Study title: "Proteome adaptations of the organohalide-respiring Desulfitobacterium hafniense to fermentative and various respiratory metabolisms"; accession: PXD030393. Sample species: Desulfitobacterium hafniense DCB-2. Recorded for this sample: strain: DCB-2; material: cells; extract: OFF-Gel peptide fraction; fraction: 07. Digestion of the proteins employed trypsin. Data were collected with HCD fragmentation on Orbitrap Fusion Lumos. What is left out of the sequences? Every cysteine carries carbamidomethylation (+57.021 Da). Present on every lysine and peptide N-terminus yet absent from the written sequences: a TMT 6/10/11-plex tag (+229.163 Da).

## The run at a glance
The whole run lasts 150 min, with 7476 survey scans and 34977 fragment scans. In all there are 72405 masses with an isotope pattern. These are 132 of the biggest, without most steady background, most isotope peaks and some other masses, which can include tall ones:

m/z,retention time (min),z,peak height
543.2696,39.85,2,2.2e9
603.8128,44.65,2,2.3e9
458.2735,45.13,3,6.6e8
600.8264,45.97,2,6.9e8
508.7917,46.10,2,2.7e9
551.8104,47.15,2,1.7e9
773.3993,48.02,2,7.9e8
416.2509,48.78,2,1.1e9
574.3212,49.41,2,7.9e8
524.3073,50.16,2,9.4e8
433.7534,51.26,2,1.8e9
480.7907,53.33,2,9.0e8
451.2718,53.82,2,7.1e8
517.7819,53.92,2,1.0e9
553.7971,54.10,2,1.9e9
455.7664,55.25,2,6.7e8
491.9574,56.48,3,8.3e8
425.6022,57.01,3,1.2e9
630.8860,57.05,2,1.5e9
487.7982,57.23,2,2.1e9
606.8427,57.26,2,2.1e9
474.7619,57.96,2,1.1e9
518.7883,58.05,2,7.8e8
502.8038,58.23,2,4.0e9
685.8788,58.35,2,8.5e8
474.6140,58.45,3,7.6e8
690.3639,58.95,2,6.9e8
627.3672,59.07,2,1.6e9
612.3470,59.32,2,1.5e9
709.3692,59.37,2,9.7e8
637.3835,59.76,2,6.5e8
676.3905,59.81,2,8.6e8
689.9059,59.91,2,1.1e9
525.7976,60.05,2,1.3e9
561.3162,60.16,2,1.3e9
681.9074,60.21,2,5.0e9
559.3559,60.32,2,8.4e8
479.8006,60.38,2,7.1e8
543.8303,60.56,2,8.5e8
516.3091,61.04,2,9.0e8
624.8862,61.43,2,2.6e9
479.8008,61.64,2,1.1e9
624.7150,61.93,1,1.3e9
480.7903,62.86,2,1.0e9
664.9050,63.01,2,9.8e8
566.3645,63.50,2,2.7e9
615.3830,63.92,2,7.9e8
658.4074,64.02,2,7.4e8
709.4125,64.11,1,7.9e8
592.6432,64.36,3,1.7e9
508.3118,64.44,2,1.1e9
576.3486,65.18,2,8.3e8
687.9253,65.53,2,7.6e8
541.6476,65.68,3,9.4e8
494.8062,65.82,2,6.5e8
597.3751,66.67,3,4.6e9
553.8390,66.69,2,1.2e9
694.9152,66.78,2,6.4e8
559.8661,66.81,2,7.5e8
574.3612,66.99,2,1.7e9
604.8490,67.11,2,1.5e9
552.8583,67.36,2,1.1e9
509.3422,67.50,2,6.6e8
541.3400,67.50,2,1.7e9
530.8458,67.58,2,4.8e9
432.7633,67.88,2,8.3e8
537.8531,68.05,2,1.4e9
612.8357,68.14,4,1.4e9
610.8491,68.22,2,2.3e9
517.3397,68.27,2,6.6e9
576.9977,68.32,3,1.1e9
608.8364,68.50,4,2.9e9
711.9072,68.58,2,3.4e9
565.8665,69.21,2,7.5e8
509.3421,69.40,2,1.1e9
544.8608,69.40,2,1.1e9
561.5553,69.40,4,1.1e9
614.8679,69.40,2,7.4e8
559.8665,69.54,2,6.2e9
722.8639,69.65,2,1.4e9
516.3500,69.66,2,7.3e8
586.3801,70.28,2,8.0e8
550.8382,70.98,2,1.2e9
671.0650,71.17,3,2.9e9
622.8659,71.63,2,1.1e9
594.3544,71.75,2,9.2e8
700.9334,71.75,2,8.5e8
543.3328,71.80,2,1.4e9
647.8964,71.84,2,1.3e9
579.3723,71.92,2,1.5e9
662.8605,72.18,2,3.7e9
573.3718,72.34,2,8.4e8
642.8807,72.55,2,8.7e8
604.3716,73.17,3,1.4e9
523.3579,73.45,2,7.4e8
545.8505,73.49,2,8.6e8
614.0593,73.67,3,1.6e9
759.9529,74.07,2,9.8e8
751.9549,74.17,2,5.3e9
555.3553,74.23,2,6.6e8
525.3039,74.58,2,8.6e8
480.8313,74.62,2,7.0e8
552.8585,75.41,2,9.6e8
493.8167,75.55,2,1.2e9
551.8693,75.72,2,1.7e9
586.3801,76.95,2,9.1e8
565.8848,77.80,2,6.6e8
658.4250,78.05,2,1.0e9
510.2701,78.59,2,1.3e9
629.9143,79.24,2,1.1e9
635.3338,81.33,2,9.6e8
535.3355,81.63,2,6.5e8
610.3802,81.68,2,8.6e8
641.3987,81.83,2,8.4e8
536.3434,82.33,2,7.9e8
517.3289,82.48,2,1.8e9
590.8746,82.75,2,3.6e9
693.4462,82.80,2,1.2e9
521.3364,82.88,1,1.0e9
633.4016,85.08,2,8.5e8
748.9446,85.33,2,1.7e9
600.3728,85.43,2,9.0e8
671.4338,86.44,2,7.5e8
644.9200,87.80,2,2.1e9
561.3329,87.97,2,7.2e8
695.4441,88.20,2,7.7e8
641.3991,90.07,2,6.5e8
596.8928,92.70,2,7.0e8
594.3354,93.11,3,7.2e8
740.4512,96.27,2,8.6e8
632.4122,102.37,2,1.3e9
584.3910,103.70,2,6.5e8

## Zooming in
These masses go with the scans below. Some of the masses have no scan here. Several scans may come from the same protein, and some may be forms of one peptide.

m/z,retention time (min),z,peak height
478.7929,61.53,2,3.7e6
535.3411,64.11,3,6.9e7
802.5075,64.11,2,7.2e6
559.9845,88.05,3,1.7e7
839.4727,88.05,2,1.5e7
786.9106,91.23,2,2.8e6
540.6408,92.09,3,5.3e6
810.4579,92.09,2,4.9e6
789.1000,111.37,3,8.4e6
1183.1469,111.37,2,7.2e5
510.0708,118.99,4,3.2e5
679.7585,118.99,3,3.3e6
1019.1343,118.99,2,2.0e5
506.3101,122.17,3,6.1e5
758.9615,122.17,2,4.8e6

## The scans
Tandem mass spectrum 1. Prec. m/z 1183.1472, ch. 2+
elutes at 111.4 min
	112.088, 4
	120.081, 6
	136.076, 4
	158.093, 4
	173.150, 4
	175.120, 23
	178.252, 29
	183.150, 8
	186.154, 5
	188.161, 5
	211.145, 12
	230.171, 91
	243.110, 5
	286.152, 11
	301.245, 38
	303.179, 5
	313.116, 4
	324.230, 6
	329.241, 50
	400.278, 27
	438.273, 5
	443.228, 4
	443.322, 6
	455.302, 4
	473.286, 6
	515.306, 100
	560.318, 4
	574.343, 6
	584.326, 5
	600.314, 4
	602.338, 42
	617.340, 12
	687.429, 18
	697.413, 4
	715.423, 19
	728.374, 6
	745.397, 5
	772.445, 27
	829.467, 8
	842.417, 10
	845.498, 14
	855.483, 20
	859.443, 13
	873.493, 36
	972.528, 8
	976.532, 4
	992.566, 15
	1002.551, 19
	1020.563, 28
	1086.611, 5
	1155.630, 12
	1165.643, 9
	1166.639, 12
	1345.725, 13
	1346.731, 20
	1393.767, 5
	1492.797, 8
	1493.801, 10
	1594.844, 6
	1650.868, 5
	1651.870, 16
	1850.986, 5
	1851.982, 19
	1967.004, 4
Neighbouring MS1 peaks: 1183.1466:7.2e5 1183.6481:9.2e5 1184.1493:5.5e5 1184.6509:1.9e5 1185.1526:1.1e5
Sequence: VADSLGTFYPLINQGSGLQR, probability 99%
Protein: ATP-dependent endonuclease of the OLD family-like protein (Dhaf_4449, B8FVQ2)
Ions assigned: 175.120 -> y1 | 303.179 -> y2 | 473.286 -> y4 | 560.318 -> y5 | 617.340 -> y6 | 745.397 -> y7 | 859.443 -> y8 | 972.528 -> y9 | 1345.725 -> y12 | 1492.797 -> y13 | 1650.868 -> y15 | 1850.986 -> y17 | 329.241 -> b1 | 400.278 -> b2 | 515.306 -> b3 | 602.338 -> b4 | 715.423 -> b5 | 772.445 -> b6 | 873.493 -> b7 | 1020.563 -> b8 | 1393.767 -> b11 | 158.093 -> y1-NH3 | 286.152 -> y2-NH3 | 600.314 -> y6-NH3 | 728.374 -> y7-NH3 | 842.417 -> y8-NH3 | 1165.643 -> y11-NH3 | 584.326 -> b4-H2O | 697.413 -> b5-H2O | 855.483 -> b7-H2O | 1002.551 -> b8-H2O | 301.245 -> a1 | 574.343 -> a4 | 687.429 -> a5 | 845.498 -> a7 | 992.566 -> a8 | 183.150 -> int(PL-CO) | 211.145 -> int(PL) | 243.110 -> int(NQ) | 324.230 -> int(PLI) | 438.273 -> int(PLIN) | 112.088 -> Imm-R-NH3 | 120.081 -> Imm-F | 136.076 -> Imm-Y | 230.171 -> whole tag | 1166.639 -> y11-NH3 iso1 | 1346.731 -> y12 iso1 | 1493.801 -> y13 iso1

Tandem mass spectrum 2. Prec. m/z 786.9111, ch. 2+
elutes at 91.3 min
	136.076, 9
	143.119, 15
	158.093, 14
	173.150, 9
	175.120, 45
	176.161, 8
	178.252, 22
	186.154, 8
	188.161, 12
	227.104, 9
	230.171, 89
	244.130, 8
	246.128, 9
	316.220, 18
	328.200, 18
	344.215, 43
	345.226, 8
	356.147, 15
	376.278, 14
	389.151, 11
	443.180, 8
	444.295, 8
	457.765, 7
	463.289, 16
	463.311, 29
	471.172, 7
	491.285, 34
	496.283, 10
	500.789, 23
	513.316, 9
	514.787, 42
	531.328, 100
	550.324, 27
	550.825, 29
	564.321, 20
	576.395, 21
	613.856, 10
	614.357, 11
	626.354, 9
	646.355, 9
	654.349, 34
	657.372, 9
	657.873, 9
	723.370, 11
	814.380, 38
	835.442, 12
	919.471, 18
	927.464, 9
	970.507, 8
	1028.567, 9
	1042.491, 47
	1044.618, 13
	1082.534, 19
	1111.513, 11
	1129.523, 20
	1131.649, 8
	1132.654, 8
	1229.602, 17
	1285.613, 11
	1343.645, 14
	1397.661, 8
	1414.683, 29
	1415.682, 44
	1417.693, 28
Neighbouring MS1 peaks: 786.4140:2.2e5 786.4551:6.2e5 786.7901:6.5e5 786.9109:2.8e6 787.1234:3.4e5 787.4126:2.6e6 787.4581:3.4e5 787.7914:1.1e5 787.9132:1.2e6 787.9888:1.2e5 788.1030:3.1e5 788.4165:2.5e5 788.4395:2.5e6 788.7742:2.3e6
Sequence: NFYCIDSVGIR, probability 99%
Protein: ATP-dependent endonuclease of the OLD family-like protein (Dhaf_4449, B8FVQ2)
Ions assigned: 175.120 -> y1 | 345.226 -> y3 | 444.295 -> y4 | 531.328 -> y5 | 646.355 -> y6 | 919.471 -> y8 | 1082.534 -> y9 | 1229.602 -> y10 | 344.215 -> b1 | 491.285 -> b2 | 654.349 -> b3 | 814.380 -> b4 | 927.464 -> b5 | 1042.491 -> b6 | 1129.523 -> b7 | 1285.613 -> b9 | 158.093 -> y1-NH3 | 328.200 -> y3-NH3 | 513.316 -> y5-H2O | 1111.513 -> b7-H2O | 316.220 -> a1 | 463.289 -> a2 | 626.354 -> a3 | 244.130 -> int(SVG) | 389.151 -> int(CID) | 471.172 -> int(FYC) | 136.076 -> Imm-Y | 230.171 -> whole tag

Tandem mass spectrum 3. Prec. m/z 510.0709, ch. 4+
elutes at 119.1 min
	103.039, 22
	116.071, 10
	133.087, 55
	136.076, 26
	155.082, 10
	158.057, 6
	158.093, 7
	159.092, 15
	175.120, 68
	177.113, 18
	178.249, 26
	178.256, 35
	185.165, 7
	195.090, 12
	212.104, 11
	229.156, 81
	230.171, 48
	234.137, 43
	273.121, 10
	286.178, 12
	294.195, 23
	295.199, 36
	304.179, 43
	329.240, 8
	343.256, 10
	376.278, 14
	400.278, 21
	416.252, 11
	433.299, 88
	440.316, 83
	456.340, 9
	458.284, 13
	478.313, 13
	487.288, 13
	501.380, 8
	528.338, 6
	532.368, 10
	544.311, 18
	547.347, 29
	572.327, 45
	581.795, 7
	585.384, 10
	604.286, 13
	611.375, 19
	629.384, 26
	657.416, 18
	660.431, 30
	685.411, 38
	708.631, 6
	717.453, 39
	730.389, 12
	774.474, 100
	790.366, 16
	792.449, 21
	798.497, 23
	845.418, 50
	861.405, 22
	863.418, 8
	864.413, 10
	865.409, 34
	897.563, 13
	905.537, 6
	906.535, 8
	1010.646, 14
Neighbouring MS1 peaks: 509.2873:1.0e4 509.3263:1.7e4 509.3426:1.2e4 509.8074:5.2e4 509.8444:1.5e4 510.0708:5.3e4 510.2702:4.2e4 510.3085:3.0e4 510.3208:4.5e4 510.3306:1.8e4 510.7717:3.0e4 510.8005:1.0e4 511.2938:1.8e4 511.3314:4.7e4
Sequence: IDNIIVLIGPNNVGK, probability 99%
Protein: ATP-dependent endonuclease of the OLD family-like protein (Dhaf_4449, B8FVQ2)
Ions assigned: 376.278 -> y1 | 433.299 -> y2 | 532.368 -> y3 | 343.256 -> b1 | 458.284 -> b2 | 572.327 -> b3 | 685.411 -> b4 | 798.497 -> b5 | 897.563 -> b6 | 1010.646 -> b7 | 629.384 -> y4-NH3 | 657.416 -> a4 | 230.171 -> whole tag

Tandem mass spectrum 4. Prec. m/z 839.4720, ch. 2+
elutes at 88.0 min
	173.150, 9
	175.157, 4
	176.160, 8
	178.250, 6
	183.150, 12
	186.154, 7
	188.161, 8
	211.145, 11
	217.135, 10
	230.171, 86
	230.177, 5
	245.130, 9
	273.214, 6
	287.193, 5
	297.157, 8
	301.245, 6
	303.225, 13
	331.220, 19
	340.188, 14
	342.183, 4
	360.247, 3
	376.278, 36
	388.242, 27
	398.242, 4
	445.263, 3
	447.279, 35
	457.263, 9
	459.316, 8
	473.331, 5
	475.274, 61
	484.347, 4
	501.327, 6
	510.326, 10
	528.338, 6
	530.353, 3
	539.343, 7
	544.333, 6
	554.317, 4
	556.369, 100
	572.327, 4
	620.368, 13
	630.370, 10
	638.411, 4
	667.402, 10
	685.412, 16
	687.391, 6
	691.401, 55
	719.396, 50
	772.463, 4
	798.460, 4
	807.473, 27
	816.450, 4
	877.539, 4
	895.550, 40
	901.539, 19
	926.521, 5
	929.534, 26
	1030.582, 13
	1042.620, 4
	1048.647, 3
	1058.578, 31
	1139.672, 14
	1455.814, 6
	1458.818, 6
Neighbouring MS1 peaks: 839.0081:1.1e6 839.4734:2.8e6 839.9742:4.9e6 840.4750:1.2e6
Sequence: TGSPFPLEPM(ox)K, probability 99%
Protein: Pyruvate, phosphate dikinase (Dhaf_4251, B8FUI7)
Ions assigned: 376.278 -> y1 | 620.368 -> y3 | 331.220 -> b1 | 388.242 -> b2 | 475.274 -> b3 | 572.327 -> b4 | 719.396 -> b5 | 816.450 -> b6 | 929.534 -> b7 | 1058.578 -> b8 | 459.316 -> y2-CH4SO | 556.369 -> y3-CH4SO | 685.412 -> y4-CH4SO | 895.550 -> y6-CH4SO | 1042.620 -> y7-CH4SO | 1139.672 -> y8-CH4SO | 457.263 -> b3-H2O | 554.317 -> b4-H2O | 303.225 -> a1 | 360.247 -> a2 | 447.279 -> a3 | 544.333 -> a4 | 691.401 -> a5 | 901.539 -> a7 | 1030.582 -> a8 | 807.473 -> prec-CH4SO++ | 340.188 -> int(PLE) | 342.183 -> int(PFP) | 230.171 -> whole tag

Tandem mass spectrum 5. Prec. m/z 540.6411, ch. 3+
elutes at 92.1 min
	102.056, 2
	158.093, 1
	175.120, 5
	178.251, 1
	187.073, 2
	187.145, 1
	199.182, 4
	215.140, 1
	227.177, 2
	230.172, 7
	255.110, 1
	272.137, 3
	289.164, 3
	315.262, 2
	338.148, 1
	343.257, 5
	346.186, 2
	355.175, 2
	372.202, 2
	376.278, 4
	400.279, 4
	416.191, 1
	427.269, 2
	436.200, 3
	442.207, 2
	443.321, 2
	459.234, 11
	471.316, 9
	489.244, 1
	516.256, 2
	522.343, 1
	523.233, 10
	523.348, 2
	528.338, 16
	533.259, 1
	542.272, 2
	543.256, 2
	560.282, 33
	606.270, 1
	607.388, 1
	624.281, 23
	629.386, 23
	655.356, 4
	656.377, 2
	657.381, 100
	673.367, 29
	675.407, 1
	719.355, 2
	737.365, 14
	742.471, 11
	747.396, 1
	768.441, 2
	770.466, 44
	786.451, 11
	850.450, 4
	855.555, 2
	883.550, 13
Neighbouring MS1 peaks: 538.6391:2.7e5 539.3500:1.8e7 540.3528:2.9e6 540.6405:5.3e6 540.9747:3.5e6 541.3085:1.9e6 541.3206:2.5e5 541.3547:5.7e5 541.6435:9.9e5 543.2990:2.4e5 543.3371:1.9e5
Sequence: LGAGEILLTSM(ox)NR, probability 99%
Protein: Imidazole glycerol phosphate synthase subunit HisF (hisF, B8FP24)
Ions assigned: 175.120 -> y1 | 289.164 -> y2 | 436.200 -> y3 | 523.233 -> y4 | 624.281 -> y5 | 737.365 -> y6 | 850.450 -> y7 | 343.257 -> b1 | 400.279 -> b2 | 471.316 -> b3 | 528.338 -> b4 | 657.381 -> b5 | 770.466 -> b6 | 883.550 -> b7 | 158.093 -> y1-NH3 | 272.137 -> y2-NH3 | 372.202 -> y3-CH4SO | 459.234 -> y4-CH4SO | 560.282 -> y5-CH4SO | 606.270 -> y5-H2O | 673.367 -> y6-CH4SO | 719.355 -> y6-H2O | 786.451 -> y7-CH4SO | 315.262 -> a1 | 443.321 -> a3 | 629.386 -> a5 | 742.471 -> a6 | 855.555 -> a7 | 187.073 -> int(GE) | 187.145 -> int(LT-CO) | 199.182 -> int(IL-CO) | 215.140 -> int(LT) | 227.177 -> int(IL) | 102.056 -> Imm-E | 230.172 -> whole tag

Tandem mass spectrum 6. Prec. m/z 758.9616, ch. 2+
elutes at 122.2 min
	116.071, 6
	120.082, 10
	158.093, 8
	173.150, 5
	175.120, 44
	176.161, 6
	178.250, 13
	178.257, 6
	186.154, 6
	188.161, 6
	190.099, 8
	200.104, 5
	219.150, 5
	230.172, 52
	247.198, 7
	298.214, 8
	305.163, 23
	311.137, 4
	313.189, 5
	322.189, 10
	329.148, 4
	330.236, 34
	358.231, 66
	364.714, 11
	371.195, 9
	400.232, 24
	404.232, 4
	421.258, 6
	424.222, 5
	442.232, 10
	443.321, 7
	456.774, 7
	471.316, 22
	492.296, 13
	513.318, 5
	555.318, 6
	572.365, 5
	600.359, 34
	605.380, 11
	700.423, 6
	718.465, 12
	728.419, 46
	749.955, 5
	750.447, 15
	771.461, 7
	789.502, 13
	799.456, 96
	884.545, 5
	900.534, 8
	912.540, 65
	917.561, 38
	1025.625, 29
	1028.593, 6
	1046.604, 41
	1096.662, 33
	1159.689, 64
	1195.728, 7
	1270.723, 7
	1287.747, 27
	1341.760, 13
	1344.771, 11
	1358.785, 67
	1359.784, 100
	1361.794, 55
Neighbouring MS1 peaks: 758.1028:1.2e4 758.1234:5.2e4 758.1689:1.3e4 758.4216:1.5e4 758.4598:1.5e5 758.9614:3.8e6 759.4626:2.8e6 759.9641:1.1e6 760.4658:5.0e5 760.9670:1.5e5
Sequence: QLEQAILAVFR, probability 99%
Protein: Pyruvate, phosphate dikinase (Dhaf_4251, B8FUI7)
Ions assigned: 175.120 -> y1 | 322.189 -> y2 | 421.258 -> y3 | 492.296 -> y4 | 605.380 -> y5 | 718.465 -> y6 | 789.502 -> y7 | 917.561 -> y8 | 1046.604 -> y9 | 1159.689 -> y10 | 358.231 -> b1 | 471.316 -> b2 | 600.359 -> b3 | 728.419 -> b4 | 799.456 -> b5 | 912.540 -> b6 | 1025.625 -> b7 | 1096.662 -> b8 | 1195.728 -> b9 | 158.093 -> y1-NH3 | 305.163 -> y2-NH3 | 404.232 -> y3-NH3 | 900.534 -> y8-NH3 | 1028.593 -> y9-H2O | 330.236 -> a1 | 443.321 -> a2 | 572.365 -> a3 | 700.423 -> a4 | 771.461 -> a5 | 884.545 -> a6 | 749.955 -> prec-H2O++ | 750.447 -> prec-NH3++ | 200.104 -> int(QA) | 298.214 -> int(AIL) | 311.137 -> int(EQA-H2O) | 313.189 -> int(QAI) | 329.148 -> int(EQA) | 371.195 -> int(LEQ) | 442.232 -> int(LEQA) | 120.082 -> Imm-F | 230.172 -> whole tag

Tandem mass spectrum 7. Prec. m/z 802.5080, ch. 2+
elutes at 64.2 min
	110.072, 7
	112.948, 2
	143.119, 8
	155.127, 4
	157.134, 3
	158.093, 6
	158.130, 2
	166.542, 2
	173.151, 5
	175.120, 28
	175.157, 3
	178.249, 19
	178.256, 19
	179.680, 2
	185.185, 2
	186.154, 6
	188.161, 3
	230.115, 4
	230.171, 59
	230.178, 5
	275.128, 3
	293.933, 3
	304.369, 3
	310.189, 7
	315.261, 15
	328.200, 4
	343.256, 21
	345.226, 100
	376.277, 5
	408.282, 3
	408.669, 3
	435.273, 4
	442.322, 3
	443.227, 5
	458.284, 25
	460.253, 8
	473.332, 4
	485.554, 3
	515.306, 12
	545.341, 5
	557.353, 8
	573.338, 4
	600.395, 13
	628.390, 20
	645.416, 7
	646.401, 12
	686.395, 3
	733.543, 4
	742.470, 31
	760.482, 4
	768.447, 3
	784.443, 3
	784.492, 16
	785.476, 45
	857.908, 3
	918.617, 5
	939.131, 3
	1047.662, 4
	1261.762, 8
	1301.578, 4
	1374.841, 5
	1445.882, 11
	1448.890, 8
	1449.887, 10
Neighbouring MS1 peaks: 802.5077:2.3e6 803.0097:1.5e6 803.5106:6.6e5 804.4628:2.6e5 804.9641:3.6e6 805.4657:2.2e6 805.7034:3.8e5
Sequence: IVDEANKK, probability 90%
Protein: ATP-dependent endonuclease of the OLD family-like protein (Dhaf_4449, B8FVQ2)
Ions assigned: 376.277 -> y1 | 733.543 -> y2 | 918.617 -> y4 | 1047.662 -> y5 | 1261.762 -> y7 | 343.256 -> b1 | 442.322 -> b2 | 557.353 -> b3 | 686.395 -> b4 | 573.338 -> y6-NH3++ | 315.261 -> a1 | 230.171 -> whole tag

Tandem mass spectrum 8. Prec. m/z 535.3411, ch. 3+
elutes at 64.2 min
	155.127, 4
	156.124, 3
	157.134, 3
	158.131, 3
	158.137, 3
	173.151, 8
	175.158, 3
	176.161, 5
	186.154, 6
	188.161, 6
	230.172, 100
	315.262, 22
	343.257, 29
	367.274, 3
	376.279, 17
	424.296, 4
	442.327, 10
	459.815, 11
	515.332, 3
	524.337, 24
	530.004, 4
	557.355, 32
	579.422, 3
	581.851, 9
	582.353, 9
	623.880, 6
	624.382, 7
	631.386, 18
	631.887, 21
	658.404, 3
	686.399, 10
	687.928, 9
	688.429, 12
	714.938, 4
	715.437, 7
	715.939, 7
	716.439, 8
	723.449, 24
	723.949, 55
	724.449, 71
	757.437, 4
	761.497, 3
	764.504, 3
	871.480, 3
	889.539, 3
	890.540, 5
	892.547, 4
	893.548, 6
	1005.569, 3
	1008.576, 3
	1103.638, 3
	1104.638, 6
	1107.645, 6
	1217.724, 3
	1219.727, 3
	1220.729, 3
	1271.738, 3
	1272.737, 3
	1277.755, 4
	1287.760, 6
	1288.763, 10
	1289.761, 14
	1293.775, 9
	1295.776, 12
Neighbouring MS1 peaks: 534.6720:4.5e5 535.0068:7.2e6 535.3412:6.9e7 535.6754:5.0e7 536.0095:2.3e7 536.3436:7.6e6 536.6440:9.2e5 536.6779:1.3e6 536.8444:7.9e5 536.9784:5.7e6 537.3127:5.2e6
The same neutral mass as scan 7, at another charge and at about the same time. Recurring here: that scan's b1, b2, b3, b4 and y1.
Sequence: IVDEANKK, probability 99%
Protein: ATP-dependent endonuclease of the OLD family-like protein (Dhaf_4449, B8FVQ2)
Ions assigned: 376.279 -> y1 | 367.274 -> y2++ | 424.296 -> y3++ | 459.815 -> y4++ | 524.337 -> y5++ | 581.851 -> y6++ | 631.386 -> y7++ | 343.257 -> b1 | 442.327 -> b2 | 557.355 -> b3 | 686.399 -> b4 | 757.437 -> b5 | 871.480 -> b6 | 515.332 -> y5-H2O++ | 315.262 -> a1 | 658.404 -> a4 | 230.172 -> whole tag | 582.353 -> y6++ iso1 | 631.887 -> y7++ iso1

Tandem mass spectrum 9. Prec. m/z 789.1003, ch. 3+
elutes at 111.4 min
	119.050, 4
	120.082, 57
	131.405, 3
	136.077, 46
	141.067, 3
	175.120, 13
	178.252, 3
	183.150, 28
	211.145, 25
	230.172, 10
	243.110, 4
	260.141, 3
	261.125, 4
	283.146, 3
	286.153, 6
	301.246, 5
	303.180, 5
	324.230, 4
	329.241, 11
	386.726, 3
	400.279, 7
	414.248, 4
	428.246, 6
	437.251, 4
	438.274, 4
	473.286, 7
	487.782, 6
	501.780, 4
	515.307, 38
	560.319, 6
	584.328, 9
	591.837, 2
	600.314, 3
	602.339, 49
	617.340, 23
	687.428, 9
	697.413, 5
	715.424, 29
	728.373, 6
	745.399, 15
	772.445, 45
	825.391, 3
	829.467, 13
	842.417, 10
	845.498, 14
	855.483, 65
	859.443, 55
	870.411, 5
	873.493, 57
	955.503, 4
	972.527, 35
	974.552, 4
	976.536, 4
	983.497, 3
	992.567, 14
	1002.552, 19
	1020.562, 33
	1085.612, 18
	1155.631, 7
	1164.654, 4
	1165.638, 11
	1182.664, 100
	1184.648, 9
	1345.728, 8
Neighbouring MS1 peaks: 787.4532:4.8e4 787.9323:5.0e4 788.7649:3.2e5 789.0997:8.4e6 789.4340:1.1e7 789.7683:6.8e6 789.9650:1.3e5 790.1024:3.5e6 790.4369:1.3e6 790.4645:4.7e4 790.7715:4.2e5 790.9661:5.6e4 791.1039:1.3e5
The same neutral mass as scan 1, at another charge and at about the same time. Shared peaks include scan 1's y2, y4, y5, y6, y7, y8, y9 and y12.
Sequence: VADSLGTFYPLINQGSGLQR, probability 99%
Protein: ATP-dependent endonuclease of the OLD family-like protein (Dhaf_4449, B8FVQ2)
Ions assigned: 175.120 -> y1 | 303.180 -> y2 | 473.286 -> y4 | 560.319 -> y5 | 617.340 -> y6 | 745.399 -> y7 | 859.443 -> y8 | 972.527 -> y9 | 1085.612 -> y10 | 1182.664 -> y11 | 591.837 -> y11++ | 1345.728 -> y12 | 329.241 -> b1 | 400.279 -> b2 | 515.307 -> b3 | 602.339 -> b4 | 715.424 -> b5 | 772.445 -> b6 | 873.493 -> b7 | 1020.562 -> b8 | 286.153 -> y2-NH3 | 600.314 -> y6-NH3 | 728.373 -> y7-NH3 | 842.417 -> y8-NH3 | 955.503 -> y9-NH3 | 1164.654 -> y11-H2O | 1165.638 -> y11-NH3 | 584.328 -> b4-H2O | 697.413 -> b5-H2O | 855.483 -> b7-H2O | 1002.552 -> b8-H2O | 301.246 -> a1 | 687.428 -> a5 | 845.498 -> a7 | 992.567 -> a8 | 183.150 -> int(PL-CO) | 211.145 -> int(PL) | 243.110 -> int(NQ) | 261.125 -> int(YP) | 324.230 -> int(PLI) | 438.274 -> int(PLIN) | 120.082 -> Imm-F | 136.077 -> Imm-Y | 230.172 -> whole tag

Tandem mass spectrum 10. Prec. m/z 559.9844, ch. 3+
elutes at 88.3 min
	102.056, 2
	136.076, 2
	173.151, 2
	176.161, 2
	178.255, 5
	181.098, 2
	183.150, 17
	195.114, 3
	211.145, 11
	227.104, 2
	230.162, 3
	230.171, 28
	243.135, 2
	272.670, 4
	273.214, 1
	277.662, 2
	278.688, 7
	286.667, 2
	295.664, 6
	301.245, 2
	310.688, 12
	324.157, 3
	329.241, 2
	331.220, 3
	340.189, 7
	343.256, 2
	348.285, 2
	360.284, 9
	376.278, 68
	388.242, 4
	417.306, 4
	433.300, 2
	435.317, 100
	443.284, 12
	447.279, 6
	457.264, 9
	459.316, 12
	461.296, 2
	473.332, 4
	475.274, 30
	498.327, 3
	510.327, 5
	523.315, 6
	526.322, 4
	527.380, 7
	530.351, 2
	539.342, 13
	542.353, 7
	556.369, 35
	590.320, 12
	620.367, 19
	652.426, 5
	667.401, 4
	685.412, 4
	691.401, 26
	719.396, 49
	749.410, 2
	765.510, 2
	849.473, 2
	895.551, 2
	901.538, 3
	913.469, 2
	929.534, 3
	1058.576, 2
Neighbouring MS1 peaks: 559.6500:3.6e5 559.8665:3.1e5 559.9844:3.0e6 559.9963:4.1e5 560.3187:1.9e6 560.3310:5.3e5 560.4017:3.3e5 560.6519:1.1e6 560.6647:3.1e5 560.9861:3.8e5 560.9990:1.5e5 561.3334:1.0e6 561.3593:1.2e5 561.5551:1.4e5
The same neutral mass as scan 4, at another charge and at about the same time. Recurring here: that scan's b1, b2, b3, b5, b7, b8, y1 and y3.
Sequence: TGSPFPLEPM(ox)K, probability 99%
Protein: Pyruvate, phosphate dikinase (Dhaf_4251, B8FUI7)
Ions assigned: 376.278 -> y1 | 523.315 -> y2 | 620.367 -> y3 | 310.688 -> y3++ | 749.410 -> y4 | 331.220 -> b1 | 388.242 -> b2 | 475.274 -> b3 | 719.396 -> b5 | 929.534 -> b7 | 1058.576 -> b8 | 459.316 -> y2-CH4SO | 556.369 -> y3-CH4SO | 278.688 -> y3-CH4SO++ | 685.412 -> y4-CH4SO | 895.551 -> y6-CH4SO | 457.264 -> b3-H2O | 447.279 -> a3 | 691.401 -> a5 | 901.538 -> a7 | 340.189 -> int(PLE) | 102.056 -> Imm-E | 230.171 -> whole tag

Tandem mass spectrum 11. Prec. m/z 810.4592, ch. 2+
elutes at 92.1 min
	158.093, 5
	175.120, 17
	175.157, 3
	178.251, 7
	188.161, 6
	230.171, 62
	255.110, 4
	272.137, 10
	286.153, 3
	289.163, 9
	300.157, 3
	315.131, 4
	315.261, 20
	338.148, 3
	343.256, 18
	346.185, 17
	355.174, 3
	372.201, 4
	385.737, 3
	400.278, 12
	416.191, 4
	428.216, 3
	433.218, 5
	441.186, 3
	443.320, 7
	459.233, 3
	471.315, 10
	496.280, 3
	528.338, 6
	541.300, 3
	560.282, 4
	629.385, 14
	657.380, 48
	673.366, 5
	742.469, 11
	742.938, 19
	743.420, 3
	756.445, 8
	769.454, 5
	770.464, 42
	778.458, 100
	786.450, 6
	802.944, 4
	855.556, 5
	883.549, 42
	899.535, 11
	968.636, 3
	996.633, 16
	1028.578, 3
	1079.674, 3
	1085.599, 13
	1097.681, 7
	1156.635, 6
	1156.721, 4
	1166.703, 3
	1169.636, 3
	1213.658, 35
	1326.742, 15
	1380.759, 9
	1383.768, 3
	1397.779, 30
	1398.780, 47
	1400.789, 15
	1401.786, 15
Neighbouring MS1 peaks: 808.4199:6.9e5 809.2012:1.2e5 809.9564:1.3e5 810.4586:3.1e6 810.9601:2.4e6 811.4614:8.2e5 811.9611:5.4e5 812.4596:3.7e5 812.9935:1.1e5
The same neutral mass as scan 5, in a different charge state and at about the same time. Recurring here: scan 5's b2, b3, b4, b5, b6, b7, y1 and y2.
Sequence: LGAGEILLTSM(ox)NR, probability 99%
Protein: Imidazole glycerol phosphate synthase subunit HisF (hisF, B8FP24)
Ions assigned: 175.120 -> y1 | 289.163 -> y2 | 343.256 -> b1 | 400.278 -> b2 | 471.315 -> b3 | 528.338 -> b4 | 657.380 -> b5 | 770.464 -> b6 | 883.549 -> b7 | 996.633 -> b8 | 1097.681 -> b9 | 158.093 -> y1-NH3 | 272.137 -> y2-NH3 | 372.201 -> y3-CH4SO | 459.233 -> y4-CH4SO | 560.282 -> y5-CH4SO | 673.366 -> y6-CH4SO | 786.450 -> y7-CH4SO | 899.535 -> y8-CH4SO | 1028.578 -> y9-CH4SO | 1085.599 -> y10-CH4SO | 1156.635 -> y11-CH4SO | 1213.658 -> y12-CH4SO | 1079.674 -> b9-H2O | 1166.703 -> b10-H2O | 315.261 -> a1 | 443.320 -> a3 | 629.385 -> a5 | 742.469 -> a6 | 855.556 -> a7 | 968.636 -> a8 | 778.458 -> prec-CH4SO++ | 300.157 -> int(GEI) | 315.131 -> int(GAGE) | 230.171 -> whole tag

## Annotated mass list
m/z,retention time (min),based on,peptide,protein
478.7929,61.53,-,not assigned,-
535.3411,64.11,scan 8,IVDEANKK,ATP-dependent endonuclease of the OLD family-like protein (B8FVQ2)
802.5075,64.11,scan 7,IVDEANKK,ATP-dependent endonuclease of the OLD family-like protein (B8FVQ2)
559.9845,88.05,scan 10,TGSPFPLEPM(ox)K,"Pyruvate, phosphate dikinase (B8FUI7)"
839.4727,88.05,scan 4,TGSPFPLEPM(ox)K,"Pyruvate, phosphate dikinase (B8FUI7)"
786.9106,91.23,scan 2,NFYCIDSVGIR,ATP-dependent endonuclease of the OLD family-like protein (B8FVQ2)
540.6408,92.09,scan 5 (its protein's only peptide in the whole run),LGAGEILLTSM(ox)NR,hisF (rests on one peptide)
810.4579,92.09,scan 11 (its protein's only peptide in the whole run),LGAGEILLTSM(ox)NR,hisF (rests on one peptide)
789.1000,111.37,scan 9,VADSLGTFYPLINQGSGLQR,ATP-dependent endonuclease of the OLD family-like protein (B8FVQ2)
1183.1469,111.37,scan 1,VADSLGTFYPLINQGSGLQR,ATP-dependent endonuclease of the OLD family-like protein (B8FVQ2)
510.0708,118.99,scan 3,IDNIIVLIGPNNVGK,ATP-dependent endonuclease of the OLD family-like protein (B8FVQ2)
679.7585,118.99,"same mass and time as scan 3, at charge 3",IDNIIVLIGPNNVGK,ATP-dependent endonuclease of the OLD family-like protein (B8FVQ2)
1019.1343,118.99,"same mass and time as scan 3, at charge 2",IDNIIVLIGPNNVGK,ATP-dependent endonuclease of the OLD family-like protein (B8FVQ2)
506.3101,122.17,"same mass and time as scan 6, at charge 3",QLEQAILAVFR,"Pyruvate, phosphate dikinase (B8FUI7)"
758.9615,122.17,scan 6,QLEQAILAVFR,"Pyruvate, phosphate dikinase (B8FUI7)"

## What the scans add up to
- Scans 1, 2, 3, 7, 8 and 9: 4 peptides of ATP-dependent endonuclease of the OLD family-like protein (Dhaf_4449, B8FVQ2). These scans cover residues 10-20, 23-37, 244-263 and 468-475 of its 564 residues.
- Scans 4, 6 and 10: 2 peptides of Pyruvate, phosphate dikinase (Dhaf_4251, B8FUI7). These scans cover residues 192-213 of its 882 residues.